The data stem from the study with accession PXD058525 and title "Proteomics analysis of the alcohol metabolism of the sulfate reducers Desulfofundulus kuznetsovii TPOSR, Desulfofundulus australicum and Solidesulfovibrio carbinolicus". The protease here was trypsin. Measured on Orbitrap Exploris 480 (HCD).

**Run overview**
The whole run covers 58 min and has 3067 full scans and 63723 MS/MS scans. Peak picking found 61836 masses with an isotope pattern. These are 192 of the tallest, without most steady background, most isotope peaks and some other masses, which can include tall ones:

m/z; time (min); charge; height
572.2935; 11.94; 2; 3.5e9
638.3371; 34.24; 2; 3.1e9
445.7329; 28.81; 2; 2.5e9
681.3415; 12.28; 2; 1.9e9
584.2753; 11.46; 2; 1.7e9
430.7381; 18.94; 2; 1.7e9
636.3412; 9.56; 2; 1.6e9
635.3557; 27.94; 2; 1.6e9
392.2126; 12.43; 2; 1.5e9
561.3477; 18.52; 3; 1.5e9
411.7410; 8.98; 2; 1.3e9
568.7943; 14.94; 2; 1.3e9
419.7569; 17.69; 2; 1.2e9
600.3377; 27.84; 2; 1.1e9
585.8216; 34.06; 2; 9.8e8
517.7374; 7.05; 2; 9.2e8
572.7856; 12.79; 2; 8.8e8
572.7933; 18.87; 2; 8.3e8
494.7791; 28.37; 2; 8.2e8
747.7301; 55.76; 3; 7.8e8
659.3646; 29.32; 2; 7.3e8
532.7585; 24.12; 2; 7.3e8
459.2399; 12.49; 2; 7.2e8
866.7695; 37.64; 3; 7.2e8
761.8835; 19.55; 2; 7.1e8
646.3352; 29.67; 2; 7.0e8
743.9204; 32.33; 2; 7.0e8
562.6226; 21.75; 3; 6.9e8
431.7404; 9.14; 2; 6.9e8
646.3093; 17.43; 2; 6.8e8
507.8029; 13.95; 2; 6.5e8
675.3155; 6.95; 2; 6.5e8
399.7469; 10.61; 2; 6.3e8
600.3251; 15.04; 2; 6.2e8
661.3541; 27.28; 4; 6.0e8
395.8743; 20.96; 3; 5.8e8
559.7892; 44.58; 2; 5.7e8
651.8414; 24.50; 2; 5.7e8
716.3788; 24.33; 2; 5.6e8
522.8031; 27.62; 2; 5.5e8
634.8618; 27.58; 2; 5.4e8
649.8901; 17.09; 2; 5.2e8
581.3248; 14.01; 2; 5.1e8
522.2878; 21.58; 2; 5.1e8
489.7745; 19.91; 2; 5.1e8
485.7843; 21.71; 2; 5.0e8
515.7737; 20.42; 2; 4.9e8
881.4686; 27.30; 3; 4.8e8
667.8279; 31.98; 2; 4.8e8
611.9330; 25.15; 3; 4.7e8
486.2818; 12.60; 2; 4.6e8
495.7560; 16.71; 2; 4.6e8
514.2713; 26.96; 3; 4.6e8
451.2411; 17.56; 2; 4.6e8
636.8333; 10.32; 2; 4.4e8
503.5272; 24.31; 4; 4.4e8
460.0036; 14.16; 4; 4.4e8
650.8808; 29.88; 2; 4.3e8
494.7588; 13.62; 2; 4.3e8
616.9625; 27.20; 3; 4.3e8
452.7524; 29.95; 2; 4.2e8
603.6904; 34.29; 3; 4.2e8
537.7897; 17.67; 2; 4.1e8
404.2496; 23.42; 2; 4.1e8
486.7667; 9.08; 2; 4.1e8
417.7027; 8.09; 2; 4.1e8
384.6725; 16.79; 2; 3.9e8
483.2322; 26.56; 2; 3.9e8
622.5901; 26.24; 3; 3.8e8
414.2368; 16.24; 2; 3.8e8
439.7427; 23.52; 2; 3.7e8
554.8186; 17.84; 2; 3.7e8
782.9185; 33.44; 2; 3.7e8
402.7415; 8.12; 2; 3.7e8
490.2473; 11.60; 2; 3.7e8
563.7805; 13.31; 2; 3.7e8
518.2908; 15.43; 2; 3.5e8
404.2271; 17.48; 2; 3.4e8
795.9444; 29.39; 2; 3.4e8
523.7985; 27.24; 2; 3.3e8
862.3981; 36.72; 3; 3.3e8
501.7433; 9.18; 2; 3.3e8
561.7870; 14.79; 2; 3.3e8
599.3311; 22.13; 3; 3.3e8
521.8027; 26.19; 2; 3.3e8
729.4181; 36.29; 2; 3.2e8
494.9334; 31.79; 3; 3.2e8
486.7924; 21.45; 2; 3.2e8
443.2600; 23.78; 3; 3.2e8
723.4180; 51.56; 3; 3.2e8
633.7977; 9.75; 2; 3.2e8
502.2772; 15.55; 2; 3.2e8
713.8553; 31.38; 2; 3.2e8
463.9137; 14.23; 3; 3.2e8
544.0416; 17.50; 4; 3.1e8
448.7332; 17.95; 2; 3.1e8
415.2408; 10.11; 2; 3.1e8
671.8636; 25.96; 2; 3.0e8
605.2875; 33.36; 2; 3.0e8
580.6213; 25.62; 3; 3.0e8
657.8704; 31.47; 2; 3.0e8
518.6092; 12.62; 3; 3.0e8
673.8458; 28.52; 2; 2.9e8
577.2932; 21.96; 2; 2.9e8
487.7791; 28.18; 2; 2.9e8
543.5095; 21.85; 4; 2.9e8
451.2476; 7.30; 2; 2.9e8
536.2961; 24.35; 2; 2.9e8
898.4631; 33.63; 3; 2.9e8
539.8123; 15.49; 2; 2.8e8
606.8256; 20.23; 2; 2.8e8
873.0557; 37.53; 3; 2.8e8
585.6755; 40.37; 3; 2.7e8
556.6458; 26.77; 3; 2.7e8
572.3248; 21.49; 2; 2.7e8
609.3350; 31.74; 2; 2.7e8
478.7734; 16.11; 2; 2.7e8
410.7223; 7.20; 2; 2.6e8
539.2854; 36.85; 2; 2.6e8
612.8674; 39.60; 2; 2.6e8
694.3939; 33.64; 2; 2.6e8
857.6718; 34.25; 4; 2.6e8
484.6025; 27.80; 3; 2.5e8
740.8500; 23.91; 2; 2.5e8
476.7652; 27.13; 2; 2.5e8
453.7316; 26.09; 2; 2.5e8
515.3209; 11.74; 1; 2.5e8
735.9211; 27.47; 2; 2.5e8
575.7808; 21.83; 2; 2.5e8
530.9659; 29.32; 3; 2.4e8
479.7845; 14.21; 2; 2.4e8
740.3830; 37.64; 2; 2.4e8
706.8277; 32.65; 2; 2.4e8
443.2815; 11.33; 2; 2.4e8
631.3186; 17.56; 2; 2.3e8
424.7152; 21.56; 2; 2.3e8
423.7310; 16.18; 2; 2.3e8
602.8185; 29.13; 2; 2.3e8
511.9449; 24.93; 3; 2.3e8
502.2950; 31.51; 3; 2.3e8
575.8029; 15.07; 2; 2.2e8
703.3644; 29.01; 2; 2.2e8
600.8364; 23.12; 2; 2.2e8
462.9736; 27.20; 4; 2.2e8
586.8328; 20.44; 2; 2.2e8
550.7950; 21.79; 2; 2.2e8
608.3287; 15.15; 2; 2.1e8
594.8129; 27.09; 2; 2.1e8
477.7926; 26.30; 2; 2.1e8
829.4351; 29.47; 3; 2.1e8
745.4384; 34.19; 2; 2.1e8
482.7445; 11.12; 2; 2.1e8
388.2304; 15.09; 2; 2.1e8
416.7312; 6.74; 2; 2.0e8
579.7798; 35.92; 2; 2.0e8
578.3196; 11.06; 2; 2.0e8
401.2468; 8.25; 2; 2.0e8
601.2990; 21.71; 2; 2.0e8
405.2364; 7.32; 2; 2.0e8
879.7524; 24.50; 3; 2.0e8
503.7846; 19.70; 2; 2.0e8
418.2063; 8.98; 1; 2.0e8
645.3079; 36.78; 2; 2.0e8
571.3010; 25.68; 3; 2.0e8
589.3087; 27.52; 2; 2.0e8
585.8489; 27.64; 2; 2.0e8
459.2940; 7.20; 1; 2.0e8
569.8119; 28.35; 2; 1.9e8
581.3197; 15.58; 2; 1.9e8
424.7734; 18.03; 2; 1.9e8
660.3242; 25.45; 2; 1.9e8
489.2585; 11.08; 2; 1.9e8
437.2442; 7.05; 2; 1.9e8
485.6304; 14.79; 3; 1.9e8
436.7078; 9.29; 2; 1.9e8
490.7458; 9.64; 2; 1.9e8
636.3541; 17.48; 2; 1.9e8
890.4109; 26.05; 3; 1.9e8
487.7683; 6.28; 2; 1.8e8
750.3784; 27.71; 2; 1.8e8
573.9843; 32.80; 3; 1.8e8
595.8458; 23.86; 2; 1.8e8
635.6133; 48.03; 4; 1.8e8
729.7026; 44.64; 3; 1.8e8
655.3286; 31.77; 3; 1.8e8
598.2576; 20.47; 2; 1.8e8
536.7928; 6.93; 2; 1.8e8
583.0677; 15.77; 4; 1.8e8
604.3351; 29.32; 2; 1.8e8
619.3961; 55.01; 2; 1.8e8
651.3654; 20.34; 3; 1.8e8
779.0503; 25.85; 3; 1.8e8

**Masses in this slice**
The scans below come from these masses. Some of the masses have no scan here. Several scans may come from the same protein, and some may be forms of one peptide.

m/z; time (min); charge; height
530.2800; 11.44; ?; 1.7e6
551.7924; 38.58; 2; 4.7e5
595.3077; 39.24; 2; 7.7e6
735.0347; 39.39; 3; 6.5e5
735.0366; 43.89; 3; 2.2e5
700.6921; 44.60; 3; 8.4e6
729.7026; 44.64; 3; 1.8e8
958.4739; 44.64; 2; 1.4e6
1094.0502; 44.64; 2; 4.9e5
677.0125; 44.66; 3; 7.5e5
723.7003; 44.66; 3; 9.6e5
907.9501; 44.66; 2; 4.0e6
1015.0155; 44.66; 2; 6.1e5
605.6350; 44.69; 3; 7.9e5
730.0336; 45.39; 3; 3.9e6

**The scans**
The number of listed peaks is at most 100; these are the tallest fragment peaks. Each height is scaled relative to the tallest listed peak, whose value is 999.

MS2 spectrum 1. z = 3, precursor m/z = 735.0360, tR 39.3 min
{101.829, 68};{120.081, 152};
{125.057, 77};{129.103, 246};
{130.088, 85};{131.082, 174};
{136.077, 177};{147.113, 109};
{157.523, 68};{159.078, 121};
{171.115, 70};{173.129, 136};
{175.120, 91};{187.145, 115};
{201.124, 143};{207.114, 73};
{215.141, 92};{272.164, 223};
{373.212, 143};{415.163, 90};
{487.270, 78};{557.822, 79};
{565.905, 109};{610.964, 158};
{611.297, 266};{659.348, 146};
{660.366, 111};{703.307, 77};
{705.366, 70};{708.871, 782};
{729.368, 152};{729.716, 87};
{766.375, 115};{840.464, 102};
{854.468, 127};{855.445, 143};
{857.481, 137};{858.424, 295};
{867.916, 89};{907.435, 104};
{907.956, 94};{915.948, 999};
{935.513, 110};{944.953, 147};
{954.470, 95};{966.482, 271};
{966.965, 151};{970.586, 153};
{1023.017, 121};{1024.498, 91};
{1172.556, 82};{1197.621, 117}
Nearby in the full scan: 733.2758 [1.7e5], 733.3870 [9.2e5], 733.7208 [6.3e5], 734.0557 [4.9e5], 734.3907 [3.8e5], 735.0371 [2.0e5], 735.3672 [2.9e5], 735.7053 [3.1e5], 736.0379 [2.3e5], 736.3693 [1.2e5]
Peak labels: Imm-F at 120.081 | a2+ at 131.082 | b2+ at 159.078 | y1+ at 175.120 | LT-CO internal at 187.145 | LT internal at 215.141 | b3+ at 272.164 | b4+ at 373.212 | PW(ox)D internal at 415.163 | y5+ at 659.348 | y11++ at 708.871 | p-NH3+++ at 729.368 | y12++ at 766.375 | y13-H2O++ at 858.424 | y14-NH3++ at 907.435 | y14++ at 915.948 | y15++ at 966.482 | y16++ at 1023.017
Possible sequences:
  SALTPW(ox)DPFRELDELQNR	speculative, 35%
  SALTP(ox)WDPFRELDELQNR	speculative, 5%
The doubt is over which residue is modified.

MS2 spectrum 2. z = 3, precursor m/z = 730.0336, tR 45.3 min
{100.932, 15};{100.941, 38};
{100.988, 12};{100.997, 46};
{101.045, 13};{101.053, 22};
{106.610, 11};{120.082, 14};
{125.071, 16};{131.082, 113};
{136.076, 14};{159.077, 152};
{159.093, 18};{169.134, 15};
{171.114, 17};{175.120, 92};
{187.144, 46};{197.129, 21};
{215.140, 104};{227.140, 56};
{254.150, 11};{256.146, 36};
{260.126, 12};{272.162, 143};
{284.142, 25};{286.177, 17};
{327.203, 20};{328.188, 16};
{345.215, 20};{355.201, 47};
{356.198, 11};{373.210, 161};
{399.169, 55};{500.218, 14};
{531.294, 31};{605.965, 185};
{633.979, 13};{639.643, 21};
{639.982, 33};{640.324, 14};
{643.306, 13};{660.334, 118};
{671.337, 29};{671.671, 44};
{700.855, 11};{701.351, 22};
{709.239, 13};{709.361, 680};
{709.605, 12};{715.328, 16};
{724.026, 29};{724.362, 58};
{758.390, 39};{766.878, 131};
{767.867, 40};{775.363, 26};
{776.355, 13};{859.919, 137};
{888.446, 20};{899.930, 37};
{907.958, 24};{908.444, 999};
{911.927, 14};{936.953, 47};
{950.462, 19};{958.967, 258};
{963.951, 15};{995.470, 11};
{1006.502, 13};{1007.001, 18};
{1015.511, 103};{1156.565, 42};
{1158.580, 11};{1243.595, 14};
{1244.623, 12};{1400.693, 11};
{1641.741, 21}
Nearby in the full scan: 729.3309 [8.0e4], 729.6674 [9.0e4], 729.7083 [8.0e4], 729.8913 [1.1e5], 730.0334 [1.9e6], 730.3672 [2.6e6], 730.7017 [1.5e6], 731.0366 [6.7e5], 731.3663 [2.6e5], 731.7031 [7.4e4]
Peak labels: Imm-F at 120.082 | a2+ at 131.082 | b2+ at 159.077 | Imm-W at 159.093 | y1+ at 175.120 | LT-CO internal at 187.144 | LT-H2O internal at 197.129 | LT internal at 215.140 | b3-H2O+ at 254.150 | PW-CO internal at 256.146 | b3+ at 272.162 | PW internal at 284.142 | ALT internal at 286.177 | a4+ at 345.215 | b4-H2O+ at 355.201 | b4+ at 373.210 | PWD internal at 399.169 | TPWD internal at 500.218 | y4+ at 531.294 | y15+++ at 639.643 | y15+++ iso1 at 639.982 | y5-NH3+ at 643.306 | y5+ at 660.334 | y11-NH3++ at 700.855 | y11++ at 709.361 | p-H2O+++ at 724.026 | p-NH3+++ at 724.362 | PFRELD internal at 758.390 | y12++ at 766.878 | y6+ at 775.363 | y13++ at 859.919 | y7+ at 888.446 | y14-NH3++ at 899.930 | y14++ at 908.444 | y15-NH3++ at 950.462 | y15++ at 958.967 | y16-H2O++ at 1006.502 | y16-NH3++ at 1007.001 | y16++ at 1015.511 | y9-NH3+ at 1156.565 | y11-NH3+ at 1400.693
Possible sequences:
  SALTPWDPFRELDELQN(deam)R	fair, 75%
  SALTPWDPFRELDELQ(deam)NR	speculative, 20%
The doubt is over which residue is modified.

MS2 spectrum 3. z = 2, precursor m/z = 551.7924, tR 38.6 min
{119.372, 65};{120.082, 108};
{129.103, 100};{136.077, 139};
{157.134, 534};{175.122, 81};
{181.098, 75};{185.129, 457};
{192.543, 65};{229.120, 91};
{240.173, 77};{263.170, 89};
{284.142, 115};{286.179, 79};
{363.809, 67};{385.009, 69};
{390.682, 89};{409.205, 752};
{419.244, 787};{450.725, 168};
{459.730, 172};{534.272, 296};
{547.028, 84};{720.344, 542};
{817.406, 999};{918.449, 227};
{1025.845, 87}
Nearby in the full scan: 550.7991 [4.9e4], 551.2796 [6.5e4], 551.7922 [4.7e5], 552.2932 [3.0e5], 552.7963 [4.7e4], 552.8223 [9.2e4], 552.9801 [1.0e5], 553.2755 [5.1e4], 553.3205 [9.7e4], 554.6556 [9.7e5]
Peak labels: Imm-F at 120.082 | a2+ at 157.134 | y1+ at 175.122 | b2+ at 185.129 | PW internal at 284.142 | b3+ at 286.179 | y6++ at 409.205 | y3+ at 419.244 | y7-H2O++ at 450.725 | y7++ at 459.730 | y4+ at 534.272 | y5+ at 720.344 | y6+ at 817.406 | y7+ at 918.449
Possible sequences:
  ALTPWDPFR	firm, 99%

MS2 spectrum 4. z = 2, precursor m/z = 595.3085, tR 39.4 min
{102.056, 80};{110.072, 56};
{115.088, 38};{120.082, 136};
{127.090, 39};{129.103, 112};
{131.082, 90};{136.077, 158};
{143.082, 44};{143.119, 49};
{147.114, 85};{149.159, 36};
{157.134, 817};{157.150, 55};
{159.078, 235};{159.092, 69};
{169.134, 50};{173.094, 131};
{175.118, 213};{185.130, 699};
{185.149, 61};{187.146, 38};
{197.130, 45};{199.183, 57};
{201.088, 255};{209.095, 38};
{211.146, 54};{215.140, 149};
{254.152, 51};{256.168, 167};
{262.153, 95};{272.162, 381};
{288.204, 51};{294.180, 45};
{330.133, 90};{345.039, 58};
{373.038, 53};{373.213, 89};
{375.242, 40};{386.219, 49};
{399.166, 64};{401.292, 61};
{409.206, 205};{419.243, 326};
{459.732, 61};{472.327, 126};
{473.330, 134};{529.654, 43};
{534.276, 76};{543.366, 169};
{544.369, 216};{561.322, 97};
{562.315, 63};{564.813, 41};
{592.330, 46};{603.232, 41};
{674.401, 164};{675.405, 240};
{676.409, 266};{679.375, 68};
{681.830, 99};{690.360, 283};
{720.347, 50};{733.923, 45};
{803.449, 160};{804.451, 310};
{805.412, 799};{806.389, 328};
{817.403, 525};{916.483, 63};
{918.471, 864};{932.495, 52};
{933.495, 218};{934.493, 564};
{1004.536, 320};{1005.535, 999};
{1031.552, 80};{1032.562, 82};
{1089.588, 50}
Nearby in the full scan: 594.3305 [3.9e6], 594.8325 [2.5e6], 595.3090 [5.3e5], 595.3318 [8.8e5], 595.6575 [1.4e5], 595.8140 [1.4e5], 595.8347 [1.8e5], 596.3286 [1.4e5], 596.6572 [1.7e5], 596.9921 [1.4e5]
Relative to scan 3, this peptide measures about 87.03 Da heavier. Recurring here: scan 3's y1+, y3+, y4+, y5+, y6+, y6++ and y7++. Moved by the same mass: scan 3's b2+ to 272.162 (b3+ here), b3+ to 373.213 (b4+ here).
Peak labels: Imm-F at 120.082 | a2+ at 131.082 | b2+ at 159.078 | Imm-W at 159.092 | y1+ at 175.118 | b3-H2O+ at 254.152 | b3+ at 272.162 | b4+ at 373.213 | y6++ at 409.206 | y3+ at 419.243 | y7++ at 459.732 | y4+ at 534.276 | y5+ at 720.347 | y6+ at 817.403 | y7+ at 918.471 | y8+ at 1031.552 | y8+ iso1 at 1032.562
Possible sequences:
  SALTPWDPFR	firm, 99%
Likely interfering peptide: ALAEEMAAILR [z=2] - b2+ at 185.130 | b3+ at 256.168 | y2+ at 288.204 | y3+ at 401.292 | y4+ at 472.327 | y5+ at 543.366 | y7+ at 803.449 | y8+ at 932.495

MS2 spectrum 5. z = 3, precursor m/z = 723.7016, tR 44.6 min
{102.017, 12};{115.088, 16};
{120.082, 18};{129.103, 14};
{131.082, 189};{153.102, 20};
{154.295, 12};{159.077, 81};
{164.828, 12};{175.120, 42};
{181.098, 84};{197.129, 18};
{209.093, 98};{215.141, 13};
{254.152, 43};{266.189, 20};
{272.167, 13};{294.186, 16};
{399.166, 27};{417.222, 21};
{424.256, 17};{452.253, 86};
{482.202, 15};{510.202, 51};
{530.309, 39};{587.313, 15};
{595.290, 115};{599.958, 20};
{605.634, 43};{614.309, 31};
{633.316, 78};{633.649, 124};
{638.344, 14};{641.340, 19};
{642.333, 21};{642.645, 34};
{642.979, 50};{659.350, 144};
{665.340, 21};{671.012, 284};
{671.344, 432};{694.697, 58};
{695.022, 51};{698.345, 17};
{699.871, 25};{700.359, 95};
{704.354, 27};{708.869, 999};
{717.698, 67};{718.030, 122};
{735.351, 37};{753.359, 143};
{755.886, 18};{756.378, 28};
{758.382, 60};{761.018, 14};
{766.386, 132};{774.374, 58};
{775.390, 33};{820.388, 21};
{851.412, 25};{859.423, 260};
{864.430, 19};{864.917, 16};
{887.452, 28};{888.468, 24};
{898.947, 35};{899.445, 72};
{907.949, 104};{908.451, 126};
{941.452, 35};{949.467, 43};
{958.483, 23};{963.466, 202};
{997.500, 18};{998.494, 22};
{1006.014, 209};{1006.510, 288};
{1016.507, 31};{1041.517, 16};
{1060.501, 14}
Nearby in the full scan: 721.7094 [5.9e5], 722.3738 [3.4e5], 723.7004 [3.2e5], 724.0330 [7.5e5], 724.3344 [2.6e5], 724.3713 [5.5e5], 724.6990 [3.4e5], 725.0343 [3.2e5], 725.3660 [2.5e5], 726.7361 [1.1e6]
Relative to scan 4, this peptide measures about 979.48 Da heavier. The peaks in common include scan 4's b2+ and y1+. Moved by the same mass, divided by the ion's charge: scan 4's y7++ to 949.467 (y15++ here).
Peak labels: Imm-F at 120.082 | a2+ at 131.082 | T(-h2o)P-CO internal at 153.102 | b2+ at 159.077 | y1+ at 175.120 | T(-h2o)P internal at 181.098 | LT(-h2o) internal at 197.129 | b3-H2O+ at 254.152 | PWD internal at 399.166 | y3+ at 417.222 | a5+ at 424.256 | b5+ at 452.253 | T(-h2o)PWD internal at 482.202 | y4+ at 530.309 | y15+++ at 633.316 | y15+++ iso1 at 633.649 | y5-H2O+ at 641.340 | y5+ at 659.350 | y16+++ at 671.012 | y16+++ iso1 at 671.344 | y11-H2O++ at 699.871 | y11-NH3++ at 700.359 | y11++ at 708.869 | p-H2O+++ at 717.698 | p-NH3+++ at 718.030 | b7-H2O+ at 735.351 | b7+ at 753.359 | PFRELD internal at 758.382 | y12++ at 766.386 | y6+ at 774.374 | b14++ at 820.388 | y13++ at 859.423 | y7+ at 887.452 | y14-H2O++ at 898.947 | y14-NH3++ at 899.445 | y14++ at 907.949 | y14++ iso1 at 908.451 | y15++ at 949.467 | y16-NH3++ at 997.500 | y8-H2O+ at 998.494 | y16++ at 1006.014 | y16++ iso1 at 1006.510 | y8+ at 1016.507 | y17++ at 1041.517
Possible sequences:
  SALT(-h2o)PWDPFRELDELQNR	good, 90%

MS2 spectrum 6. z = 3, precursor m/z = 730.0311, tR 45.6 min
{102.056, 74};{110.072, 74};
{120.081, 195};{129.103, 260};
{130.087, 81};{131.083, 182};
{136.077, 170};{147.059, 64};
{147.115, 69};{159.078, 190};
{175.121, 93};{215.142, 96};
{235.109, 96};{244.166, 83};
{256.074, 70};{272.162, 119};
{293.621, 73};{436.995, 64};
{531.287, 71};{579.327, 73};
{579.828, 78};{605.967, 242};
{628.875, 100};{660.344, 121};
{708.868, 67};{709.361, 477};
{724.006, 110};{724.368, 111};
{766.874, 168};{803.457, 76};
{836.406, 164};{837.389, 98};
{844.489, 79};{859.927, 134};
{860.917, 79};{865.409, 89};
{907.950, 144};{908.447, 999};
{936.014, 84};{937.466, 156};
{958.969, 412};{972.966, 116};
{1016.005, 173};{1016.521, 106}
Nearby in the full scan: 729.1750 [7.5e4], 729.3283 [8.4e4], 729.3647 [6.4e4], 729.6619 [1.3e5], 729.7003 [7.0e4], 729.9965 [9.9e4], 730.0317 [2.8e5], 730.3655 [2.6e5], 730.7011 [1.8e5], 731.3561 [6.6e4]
Against scan 5, this peptide measures about 18.99 Da heavier. Shared peaks include that scan's b2+ and y1+. Shifted by that mass, divided by the ion's charge: that scan's y15++ to 958.969.
Peak labels: Imm-E at 102.056 | Imm-F at 120.081 | a2+ at 131.083 | b2+ at 159.078 | y1+ at 175.121 | LT internal at 215.142 | a3+ at 244.166 | b3+ at 272.162 | y4+ at 531.287 | y5+ at 660.344 | y11++ at 709.361 | p-NH3+++ at 724.368 | y12++ at 766.874 | y13++ at 859.927 | y14++ at 908.447 | y15++ at 958.969
Possible sequences:
  SALTPWDPFRELDELQN(deam)R	fair, 80%
  SALTPWDPFRELDELQ(deam)NR	speculative, 15%
The doubt is over which residue is modified.

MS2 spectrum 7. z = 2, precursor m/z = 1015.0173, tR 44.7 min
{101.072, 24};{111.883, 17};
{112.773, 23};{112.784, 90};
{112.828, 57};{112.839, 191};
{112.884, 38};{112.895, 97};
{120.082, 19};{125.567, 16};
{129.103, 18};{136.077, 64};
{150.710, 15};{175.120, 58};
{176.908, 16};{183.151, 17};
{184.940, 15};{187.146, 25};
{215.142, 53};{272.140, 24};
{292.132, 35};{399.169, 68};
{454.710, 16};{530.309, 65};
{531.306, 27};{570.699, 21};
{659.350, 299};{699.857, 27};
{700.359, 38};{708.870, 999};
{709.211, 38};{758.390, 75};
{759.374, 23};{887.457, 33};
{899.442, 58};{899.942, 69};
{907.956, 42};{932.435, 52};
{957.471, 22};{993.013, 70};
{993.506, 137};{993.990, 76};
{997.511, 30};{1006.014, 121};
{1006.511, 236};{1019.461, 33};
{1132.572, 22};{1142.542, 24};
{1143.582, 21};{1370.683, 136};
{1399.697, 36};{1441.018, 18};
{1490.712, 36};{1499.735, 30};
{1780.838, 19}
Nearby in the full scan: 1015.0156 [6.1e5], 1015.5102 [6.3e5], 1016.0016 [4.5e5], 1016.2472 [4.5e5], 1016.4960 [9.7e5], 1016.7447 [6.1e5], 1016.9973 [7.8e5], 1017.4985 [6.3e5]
Relative to scan 5, this peptide measures about 140.06 Da lighter. The two peak together, so the shorter may have broken off the longer in the ion source. The peaks in common include that scan's y1+, y4+, y5+, y7+, y11++ and y14++.
Peak labels: Imm-Q at 101.072 | Imm-F at 120.082 | y1+ at 175.120 | a2+ at 187.146 | b2+ at 215.142 | y2-NH3+ at 272.140 | PWD internal at 399.169 | y4+ at 530.309 | y5+ at 659.350 | y11-H2O++ at 699.857 | y11-NH3++ at 700.359 | y11++ at 708.870 | PFRELD internal at 758.390 | y7+ at 887.457 | y14-NH3++ at 899.442 | y14-NH3++ iso1 at 899.942 | y14++ at 907.956 | p-H2O++ at 1006.014 | p-NH3++ at 1006.511 | b11+ at 1370.683 | y11-NH3+ at 1399.697 | b12+ at 1499.735
Possible sequences:
  LTPWDPFRELDELQNR	good, 90%

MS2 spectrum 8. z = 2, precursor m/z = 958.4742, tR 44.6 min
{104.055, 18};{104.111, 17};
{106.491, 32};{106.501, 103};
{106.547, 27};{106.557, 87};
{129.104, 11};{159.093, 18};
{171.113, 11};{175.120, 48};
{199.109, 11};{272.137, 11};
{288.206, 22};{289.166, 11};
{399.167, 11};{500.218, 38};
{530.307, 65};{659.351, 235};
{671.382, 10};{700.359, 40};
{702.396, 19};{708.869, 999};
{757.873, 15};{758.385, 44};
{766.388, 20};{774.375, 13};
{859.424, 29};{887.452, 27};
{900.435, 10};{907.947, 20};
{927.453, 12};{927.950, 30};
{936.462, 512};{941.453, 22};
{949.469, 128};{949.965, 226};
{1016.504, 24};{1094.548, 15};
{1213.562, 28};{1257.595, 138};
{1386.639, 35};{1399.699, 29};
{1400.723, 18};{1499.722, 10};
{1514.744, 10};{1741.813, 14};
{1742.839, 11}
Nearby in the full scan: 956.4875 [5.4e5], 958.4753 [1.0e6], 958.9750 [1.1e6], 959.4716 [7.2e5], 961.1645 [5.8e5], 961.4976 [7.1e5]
Relative to scan 7, the neutral mass is about 113.09 Da lighter. The two peak together, so the shorter may have broken off the longer in the ion source. The peaks in common include scan 7's y1+, y4+, y5+, y7+, y11++ and y14++. Shifted by that mass: that scan's b11+ to 1257.595 (b10+ here), b12+ to 1386.639 (b11+ here).
Peak labels: Imm-W at 159.093 | a2+ at 171.113 | y1+ at 175.120 | b2+ at 199.109 | y2-NH3+ at 272.137 | y2+ at 289.166 | PWD internal at 399.167 | b4+ at 500.218 | y4+ at 530.307 | y5+ at 659.351 | y11-NH3++ at 700.359 | y11++ at 708.869 | y12-NH3++ at 757.873 | PFRELD internal at 758.385 | y12++ at 766.388 | y6+ at 774.375 | y13++ at 859.424 | y7+ at 887.452 | b7+ at 900.435 | y14++ at 907.947 | p-H2O++ at 949.469 | p-NH3++ at 949.965 | y8+ at 1016.504 | b10+ at 1257.595 | b11+ at 1386.639 | y11-NH3+ at 1399.699 | b12+ at 1499.722 | y12-NH3+ at 1514.744 | b14+ at 1741.813
Possible sequences:
  TPWDPFRELDELQNR	firm, 99%

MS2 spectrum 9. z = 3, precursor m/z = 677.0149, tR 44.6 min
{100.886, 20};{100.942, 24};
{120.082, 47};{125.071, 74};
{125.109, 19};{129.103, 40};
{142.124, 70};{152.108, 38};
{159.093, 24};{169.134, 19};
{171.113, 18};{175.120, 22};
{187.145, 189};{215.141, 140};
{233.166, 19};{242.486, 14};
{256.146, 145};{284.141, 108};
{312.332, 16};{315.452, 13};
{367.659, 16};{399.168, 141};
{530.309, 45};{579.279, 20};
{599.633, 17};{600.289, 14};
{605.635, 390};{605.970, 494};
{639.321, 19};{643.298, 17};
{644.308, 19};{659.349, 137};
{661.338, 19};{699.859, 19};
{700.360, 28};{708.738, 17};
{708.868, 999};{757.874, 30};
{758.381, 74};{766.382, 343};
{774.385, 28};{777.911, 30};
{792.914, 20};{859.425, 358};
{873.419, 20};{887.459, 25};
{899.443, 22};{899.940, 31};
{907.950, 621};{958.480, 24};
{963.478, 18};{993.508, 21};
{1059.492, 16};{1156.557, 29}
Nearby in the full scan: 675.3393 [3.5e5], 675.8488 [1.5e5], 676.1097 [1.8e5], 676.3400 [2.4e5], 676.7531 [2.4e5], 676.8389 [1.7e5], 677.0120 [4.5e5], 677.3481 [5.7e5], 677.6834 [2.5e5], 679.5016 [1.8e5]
The same neutral mass as scan 7, in a different charge state and at about the same time. Shared peaks include scan 7's b2+, y1+, y4+, y5+, y7+, y11++ and y14++.
Peak labels: Imm-F at 120.082 | Imm-W at 159.093 | y1+ at 175.120 | a2+ at 187.145 | b2+ at 215.141 | PW-CO internal at 256.146 | PW internal at 284.141 | PWD internal at 399.168 | y4+ at 530.309 | y14+++ at 605.635 | y14+++ iso1 at 605.970 | y15+++ at 639.321 | y5+ at 659.349 | y11-H2O++ at 699.859 | y11-NH3++ at 700.360 | y11++ at 708.868 | y12-NH3++ at 757.874 | y12++ at 766.382 | y6+ at 774.385 | y13++ at 859.425 | y7+ at 887.459 | y14-NH3++ at 899.443 | y14-NH3++ iso1 at 899.940 | y14++ at 907.950 | y15++ at 958.480
Possible sequences:
  LTPWDPFRELDELQNR	firm, 99%

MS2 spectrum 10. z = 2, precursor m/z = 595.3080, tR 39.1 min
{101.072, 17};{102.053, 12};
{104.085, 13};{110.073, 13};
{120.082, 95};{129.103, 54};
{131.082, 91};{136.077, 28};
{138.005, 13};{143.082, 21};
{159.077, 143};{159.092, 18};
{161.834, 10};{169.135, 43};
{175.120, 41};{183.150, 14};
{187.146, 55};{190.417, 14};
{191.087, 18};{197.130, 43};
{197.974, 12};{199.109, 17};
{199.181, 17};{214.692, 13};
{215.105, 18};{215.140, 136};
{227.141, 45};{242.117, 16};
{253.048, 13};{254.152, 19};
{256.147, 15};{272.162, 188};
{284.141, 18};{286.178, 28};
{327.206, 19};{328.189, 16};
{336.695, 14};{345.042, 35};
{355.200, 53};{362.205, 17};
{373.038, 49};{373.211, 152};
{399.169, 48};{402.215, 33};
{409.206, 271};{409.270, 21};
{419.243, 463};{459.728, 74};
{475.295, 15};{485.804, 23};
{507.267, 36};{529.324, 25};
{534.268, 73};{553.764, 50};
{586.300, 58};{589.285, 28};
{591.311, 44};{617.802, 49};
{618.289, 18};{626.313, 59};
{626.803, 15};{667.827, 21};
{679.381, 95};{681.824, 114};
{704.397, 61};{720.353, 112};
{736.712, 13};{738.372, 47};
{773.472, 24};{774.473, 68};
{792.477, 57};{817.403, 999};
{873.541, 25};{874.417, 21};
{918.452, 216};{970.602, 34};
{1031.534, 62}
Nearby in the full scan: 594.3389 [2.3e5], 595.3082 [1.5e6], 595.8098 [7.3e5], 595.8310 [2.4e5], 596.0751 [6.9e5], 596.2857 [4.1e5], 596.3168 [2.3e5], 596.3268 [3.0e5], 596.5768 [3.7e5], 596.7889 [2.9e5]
The same precursor as scan 4 and at about the same time. The peaks in common include scan 4's y3+, y4+, y5+, y6+, y6++, y7+, y7++ and y8+.
Peak labels: Imm-F at 120.082 | a2+ at 131.082 | b2+ at 159.077 | Imm-W at 159.092 | y1+ at 175.120 | LT-CO internal at 187.146 | LT-H2O internal at 197.130 | TP internal at 199.109 | LT internal at 215.140 | b3-H2O+ at 254.152 | PW-CO internal at 256.147 | b3+ at 272.162 | PW internal at 284.141 | ALT internal at 286.178 | b4-H2O+ at 355.200 | b4+ at 373.211 | PWD internal at 399.169 | y3-NH3+ at 402.215 | y6++ at 409.206 | y3+ at 419.243 | y7++ at 459.728 | y8-H2O++ at 507.267 | y4+ at 534.268 | p-H2O++ at 586.300 | y5+ at 720.353 | y6+ at 817.403 | y7+ at 918.452 | y8+ at 1031.534
Possible sequences:
  SALTPWDPFR	firm, 99%

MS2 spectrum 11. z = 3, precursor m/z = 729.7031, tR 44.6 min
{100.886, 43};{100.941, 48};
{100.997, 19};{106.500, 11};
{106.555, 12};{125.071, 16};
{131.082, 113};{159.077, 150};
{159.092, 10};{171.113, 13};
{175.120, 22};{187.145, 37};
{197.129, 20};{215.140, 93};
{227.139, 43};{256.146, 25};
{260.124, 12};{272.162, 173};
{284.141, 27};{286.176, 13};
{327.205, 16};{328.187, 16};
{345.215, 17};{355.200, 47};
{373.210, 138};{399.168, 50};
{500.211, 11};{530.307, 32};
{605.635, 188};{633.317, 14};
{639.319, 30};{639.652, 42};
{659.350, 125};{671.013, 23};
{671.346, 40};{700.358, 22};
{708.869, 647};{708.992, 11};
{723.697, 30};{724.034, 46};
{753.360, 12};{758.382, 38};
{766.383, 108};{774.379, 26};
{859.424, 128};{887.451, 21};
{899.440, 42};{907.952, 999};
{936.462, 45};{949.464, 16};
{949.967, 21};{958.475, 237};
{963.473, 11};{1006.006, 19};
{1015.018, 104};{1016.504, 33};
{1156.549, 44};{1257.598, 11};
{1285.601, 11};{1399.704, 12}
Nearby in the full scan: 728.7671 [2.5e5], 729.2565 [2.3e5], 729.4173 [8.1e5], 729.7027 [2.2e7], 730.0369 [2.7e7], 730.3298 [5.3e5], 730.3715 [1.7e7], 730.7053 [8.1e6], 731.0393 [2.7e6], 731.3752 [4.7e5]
Compared with scan 5, the neutral mass is about 18.00 Da heavier. Recurring here: scan 5's y4+, y5+, y6+, y8+, y11++, y12++, y13++ and y14++. Moved by the same mass, divided by the ion's charge: that scan's y15++ to 958.475, y15+++ to 639.319, y16++ to 1015.018.
Peak labels: a2+ at 131.082 | b2+ at 159.077 | Imm-W at 159.092 | y1+ at 175.120 | LT-CO internal at 187.145 | LT-H2O internal at 197.129 | LT internal at 215.140 | PW-CO internal at 256.146 | b3+ at 272.162 | PW internal at 284.141 | ALT internal at 286.176 | a4+ at 345.215 | b4-H2O+ at 355.200 | b4+ at 373.210 | PWD internal at 399.168 | y4+ at 530.307 | y15+++ at 639.319 | y15+++ iso1 at 639.652 | y5+ at 659.350 | y11-NH3++ at 700.358 | y11++ at 708.869 | p-H2O+++ at 723.697 | p-NH3+++ at 724.034 | b7-H2O+ at 753.360 | PFRELD internal at 758.382 | y12++ at 766.383 | y6+ at 774.379 | y13++ at 859.424 | y14-NH3++ at 899.440 | y14++ at 907.952 | y15-H2O++ at 949.464 | b16++ at 949.967 | y15++ at 958.475 | y16-H2O++ at 1006.006 | y16++ at 1015.018 | y8+ at 1016.504 | y11-NH3+ at 1399.704
Possible sequences:
  SALTPWDPFRELDELQNR	firm, 99%

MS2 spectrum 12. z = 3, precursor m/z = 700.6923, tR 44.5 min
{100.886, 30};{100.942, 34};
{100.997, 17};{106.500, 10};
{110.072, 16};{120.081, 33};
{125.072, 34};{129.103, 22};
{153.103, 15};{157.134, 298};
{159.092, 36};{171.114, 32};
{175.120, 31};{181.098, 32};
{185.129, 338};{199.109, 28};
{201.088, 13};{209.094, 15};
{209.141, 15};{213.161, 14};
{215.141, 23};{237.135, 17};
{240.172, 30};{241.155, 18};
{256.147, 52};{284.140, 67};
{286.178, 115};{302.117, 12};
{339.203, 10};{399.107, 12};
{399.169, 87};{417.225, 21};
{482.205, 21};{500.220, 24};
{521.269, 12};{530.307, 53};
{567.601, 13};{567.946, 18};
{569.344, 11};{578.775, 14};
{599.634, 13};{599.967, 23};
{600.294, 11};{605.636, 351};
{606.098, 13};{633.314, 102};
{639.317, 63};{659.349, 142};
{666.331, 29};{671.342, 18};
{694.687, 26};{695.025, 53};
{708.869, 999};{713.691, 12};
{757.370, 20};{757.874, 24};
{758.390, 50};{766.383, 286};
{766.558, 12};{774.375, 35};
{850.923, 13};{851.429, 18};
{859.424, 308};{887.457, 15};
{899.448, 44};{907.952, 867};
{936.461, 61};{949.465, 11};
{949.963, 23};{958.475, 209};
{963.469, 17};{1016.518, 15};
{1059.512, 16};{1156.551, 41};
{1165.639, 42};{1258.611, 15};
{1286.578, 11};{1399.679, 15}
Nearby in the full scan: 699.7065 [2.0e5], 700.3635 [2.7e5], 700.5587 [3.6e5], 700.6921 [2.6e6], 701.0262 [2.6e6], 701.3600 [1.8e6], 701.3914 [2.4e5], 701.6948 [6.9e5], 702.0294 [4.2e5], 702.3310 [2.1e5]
Relative to scan 9, this peptide measures about 71.03 Da heavier. Shared peaks include that scan's y7+, y11++, y12++, y13++, y14++, y14+++, y15++ and y15+++. Moved by the same mass: scan 9's b2+ to 286.178 (b3+ here).
Peak labels: Imm-F at 120.081 | a2+ at 157.134 | Imm-W at 159.092 | TP-CO internal at 171.114 | y1+ at 175.120 | TP-H2O internal at 181.098 | b2+ at 185.129 | TP internal at 199.109 | LT internal at 215.141 | PW-CO internal at 256.147 | PW internal at 284.140 | b3+ at 286.178 | WD internal at 302.117 | PWD internal at 399.169 | y3+ at 417.225 | TPWD internal at 500.220 | y4+ at 530.307 | y14+++ at 605.636 | y15+++ at 639.317 | y5+ at 659.349 | b6-H2O+ at 666.331 | p-H2O+++ at 694.687 | p-NH3+++ at 695.025 | y11++ at 708.869 | y12-H2O++ at 757.370 | y12-NH3++ at 757.874 | PFRELD internal at 758.390 | y12++ at 766.383 | y6+ at 774.375 | y13++ at 859.424 | y7+ at 887.457 | y14++ at 907.952 | y15-H2O++ at 949.465 | y15-NH3++ at 949.963 | y15++ at 958.475 | b16++ at 963.469 | y8+ at 1016.518
Possible sequences:
  ALTPWDPFRELDELQNR	firm, 99%

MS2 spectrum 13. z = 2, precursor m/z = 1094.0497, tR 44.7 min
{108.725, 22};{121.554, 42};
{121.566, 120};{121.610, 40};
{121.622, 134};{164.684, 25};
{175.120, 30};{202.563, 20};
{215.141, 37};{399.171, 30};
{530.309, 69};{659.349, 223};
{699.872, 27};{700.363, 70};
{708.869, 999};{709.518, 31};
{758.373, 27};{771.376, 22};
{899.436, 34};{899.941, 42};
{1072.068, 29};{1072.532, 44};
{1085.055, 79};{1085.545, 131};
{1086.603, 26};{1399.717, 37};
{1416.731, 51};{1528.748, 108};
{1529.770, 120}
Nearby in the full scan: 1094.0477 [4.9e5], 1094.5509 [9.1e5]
Same neutral mass as scan 11, at another charge and at about the same time. Recurring here: that scan's y1+, y4+, y5+ and y11++.
Peak labels: y1+ at 175.120 | LT internal at 215.141 | PWD internal at 399.171 | y4+ at 530.309 | y5+ at 659.349 | y11-H2O++ at 699.872 | y11-NH3++ at 700.363 | y11++ at 708.869 | b7+ at 771.376 | y14-NH3++ at 899.436 | y14-NH3++ iso1 at 899.941 | p-H2O++ at 1085.055 | p-NH3++ at 1085.545 | y11-NH3+ at 1399.717 | y11+ at 1416.731 | b13+ at 1528.748
Possible sequences:
  SALTPWDPFRELDELQNR	tentative, 60%

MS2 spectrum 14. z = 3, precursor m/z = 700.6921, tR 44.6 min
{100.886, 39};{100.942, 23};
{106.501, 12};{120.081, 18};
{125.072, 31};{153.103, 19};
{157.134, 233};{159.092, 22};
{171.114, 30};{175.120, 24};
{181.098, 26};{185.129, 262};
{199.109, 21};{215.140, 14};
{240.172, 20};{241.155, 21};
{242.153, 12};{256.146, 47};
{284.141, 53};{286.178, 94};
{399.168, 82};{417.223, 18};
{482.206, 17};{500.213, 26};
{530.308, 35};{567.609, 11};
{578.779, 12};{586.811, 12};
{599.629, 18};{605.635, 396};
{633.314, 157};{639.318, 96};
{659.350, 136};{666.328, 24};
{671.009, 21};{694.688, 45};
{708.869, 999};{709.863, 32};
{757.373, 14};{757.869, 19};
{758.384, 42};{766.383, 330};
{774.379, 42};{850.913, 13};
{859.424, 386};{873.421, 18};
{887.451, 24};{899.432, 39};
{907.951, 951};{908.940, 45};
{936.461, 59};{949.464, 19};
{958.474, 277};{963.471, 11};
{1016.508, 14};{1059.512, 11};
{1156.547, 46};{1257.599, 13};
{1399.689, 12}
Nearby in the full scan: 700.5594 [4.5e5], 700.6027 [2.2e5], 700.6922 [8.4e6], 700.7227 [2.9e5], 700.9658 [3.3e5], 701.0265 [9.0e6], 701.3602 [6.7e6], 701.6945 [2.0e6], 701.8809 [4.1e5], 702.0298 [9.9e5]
The same precursor as scan 12 and at about the same time. Shared peaks include scan 12's y8+, y11++, y12++, y13++, y14++, y14+++, y15++ and y15+++.
Peak labels: Imm-F at 120.081 | a2+ at 157.134 | Imm-W at 159.092 | TP-CO internal at 171.114 | y1+ at 175.120 | TP-H2O internal at 181.098 | b2+ at 185.129 | TP internal at 199.109 | LT internal at 215.140 | LQ internal at 242.153 | PW-CO internal at 256.146 | PW internal at 284.141 | b3+ at 286.178 | PWD internal at 399.168 | y3+ at 417.223 | TPWD internal at 500.213 | y4+ at 530.308 | y9++ at 586.811 | y14+++ at 605.635 | y15+++ at 639.318 | y5+ at 659.350 | b6-H2O+ at 666.328 | p-H2O+++ at 694.688 | y11++ at 708.869 | y12-H2O++ at 757.373 | y12-NH3++ at 757.869 | PFRELD internal at 758.384 | y12++ at 766.383 | y6+ at 774.379 | y13-NH3++ at 850.913 | y13++ at 859.424 | y14-NH3++ at 899.432 | y14++ at 907.951 | y15-H2O++ at 949.464 | y15++ at 958.474 | b16++ at 963.471 | y8+ at 1016.508
Possible sequences:
  ALTPWDPFRELDELQNR	firm, 99%

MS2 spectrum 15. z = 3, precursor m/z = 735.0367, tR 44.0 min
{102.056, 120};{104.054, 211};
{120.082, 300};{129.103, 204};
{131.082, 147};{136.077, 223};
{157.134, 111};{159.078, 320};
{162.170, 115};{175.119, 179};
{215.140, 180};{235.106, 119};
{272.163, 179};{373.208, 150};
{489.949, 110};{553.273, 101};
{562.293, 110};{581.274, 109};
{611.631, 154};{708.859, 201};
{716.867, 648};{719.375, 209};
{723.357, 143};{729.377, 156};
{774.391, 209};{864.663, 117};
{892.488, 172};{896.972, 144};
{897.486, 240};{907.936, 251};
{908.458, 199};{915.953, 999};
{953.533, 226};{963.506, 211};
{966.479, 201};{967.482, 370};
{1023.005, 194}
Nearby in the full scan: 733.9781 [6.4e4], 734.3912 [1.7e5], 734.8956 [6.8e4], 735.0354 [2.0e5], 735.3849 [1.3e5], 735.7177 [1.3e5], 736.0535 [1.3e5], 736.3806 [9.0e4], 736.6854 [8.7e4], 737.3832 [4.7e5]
Peak labels: Imm-E at 102.056 | Imm-F at 120.082 | a2+ at 131.082 | b2+ at 159.078 | y1+ at 175.119 | LT internal at 215.140 | b3+ at 272.163 | b4+ at 373.208 | y11++ at 716.867 | y12++ at 774.391 | y14++ at 915.953 | y15++ at 966.479 | y16++ at 1023.005
Possible sequences:
  SALTPWDP(ox)FRELDELQNR	speculative, 30%
  SALTPW(ox)DPFRELDELQNR	speculative, 5%
The doubt is over which residue is modified.

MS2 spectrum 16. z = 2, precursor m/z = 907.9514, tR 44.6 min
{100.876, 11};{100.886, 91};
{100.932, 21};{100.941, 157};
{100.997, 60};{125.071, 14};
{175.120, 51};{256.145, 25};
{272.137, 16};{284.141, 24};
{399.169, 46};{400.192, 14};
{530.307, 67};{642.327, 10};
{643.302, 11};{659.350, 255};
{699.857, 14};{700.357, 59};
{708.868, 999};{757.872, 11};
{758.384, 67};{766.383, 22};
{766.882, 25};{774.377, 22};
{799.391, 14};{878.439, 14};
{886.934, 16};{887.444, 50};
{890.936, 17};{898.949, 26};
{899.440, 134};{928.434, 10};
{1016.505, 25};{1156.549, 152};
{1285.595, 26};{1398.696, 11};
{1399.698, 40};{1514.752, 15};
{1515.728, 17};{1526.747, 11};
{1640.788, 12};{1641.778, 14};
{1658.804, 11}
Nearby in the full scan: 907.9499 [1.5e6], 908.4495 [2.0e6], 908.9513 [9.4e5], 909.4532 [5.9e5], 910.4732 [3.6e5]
Relative to scan 8, the neutral mass is about 101.05 Da lighter. The two peak together, so the shorter may have broken off the longer in the ion source. Shared peaks include that scan's y1+, y4+, y5+, y6+, y8+, y11++ and y12++. Moved by the same mass: that scan's b4+ to 399.169 (b3+ here), b7+ to 799.391 (b6+ here), b10+ to 1156.549 (b9+ here), b11+ to 1285.595 (b10+ here), b14+ to 1640.788 (b13+ here).
Peak labels: y1+ at 175.120 | a2+ at 256.145 | y2-NH3+ at 272.137 | b2+ at 284.141 | b3+ at 399.169 | y3-NH3+ at 400.192 | y4+ at 530.307 | y5-NH3+ at 642.327 | b10++ at 643.302 | y5+ at 659.350 | y11-H2O++ at 699.857 | y11-NH3++ at 700.357 | y11++ at 708.868 | y12-NH3++ at 757.872 | PFRELD internal at 758.384 | y12++ at 766.383 | y12++ iso1 at 766.882 | y6+ at 774.377 | b6+ at 799.391 | p-H2O++ at 898.949 | p-NH3++ at 899.440 | b7+ at 928.434 | y8+ at 1016.505 | b9+ at 1156.549 | b10+ at 1285.595 | y11-NH3+ at 1399.698 | b12+ at 1526.747 | b13+ at 1640.788 | b13+ iso1 at 1641.778
Possible sequences:
  PWDPFRELDELQNR	firm, 99%

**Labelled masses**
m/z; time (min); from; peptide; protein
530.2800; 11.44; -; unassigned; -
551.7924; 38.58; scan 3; ALTPWDPFR; Hsp20/alpha crystallin family protein (A0A4P6HJQ2)
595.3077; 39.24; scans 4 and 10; SALTPWDPFR; Hsp20/alpha crystallin family protein (A0A4P6HJQ2)
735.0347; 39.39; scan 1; SALTPW(ox)DPFRELDELQNR (only a guess); Hsp20/alpha crystallin family protein (A0A4P6HJQ2), if the peptide is right
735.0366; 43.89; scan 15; SALTPWDP(ox)FRELDELQNR (only a guess); Hsp20/alpha crystallin family protein (A0A4P6HJQ2), if the peptide is right
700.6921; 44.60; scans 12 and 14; ALTPWDPFRELDELQNR; Hsp20/alpha crystallin family protein (A0A4P6HJQ2)
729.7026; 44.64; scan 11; SALTPWDPFRELDELQNR; Hsp20/alpha crystallin family protein (A0A4P6HJQ2)
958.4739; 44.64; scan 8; TPWDPFRELDELQNR; Hsp20/alpha crystallin family protein (A0A4P6HJQ2)
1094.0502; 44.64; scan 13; SALTPWDPFRELDELQNR (uncertain); Hsp20/alpha crystallin family protein (A0A4P6HJQ2), if the peptide is right
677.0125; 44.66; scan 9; LTPWDPFRELDELQNR; Hsp20/alpha crystallin family protein (A0A4P6HJQ2)
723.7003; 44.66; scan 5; SALT(-h2o)PWDPFRELDELQNR; Hsp20/alpha crystallin family protein (A0A4P6HJQ2)
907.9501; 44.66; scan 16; PWDPFRELDELQNR; Hsp20/alpha crystallin family protein (A0A4P6HJQ2)
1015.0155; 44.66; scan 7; LTPWDPFRELDELQNR; Hsp20/alpha crystallin family protein (A0A4P6HJQ2)
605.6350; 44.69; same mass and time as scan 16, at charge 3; PWDPFRELDELQNR; Hsp20/alpha crystallin family protein (A0A4P6HJQ2)
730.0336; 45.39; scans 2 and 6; SALTPWDPFRELDELQN(deam)R (site uncertain); Hsp20/alpha crystallin family protein (A0A4P6HJQ2)

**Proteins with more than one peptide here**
- Scans 2, 3, 4, 5, 6, 7, 8, 9, 10, 11, 12, 14 and 16: 7 peptides of Hsp20/alpha crystallin family protein (C3Y92_06050, A0A4P6HJQ2, Solidesulfovibrio carbinolicus). These scans cover residues 2-19 of its 152 residues. Scans 1, 13 and 15 may belong here too.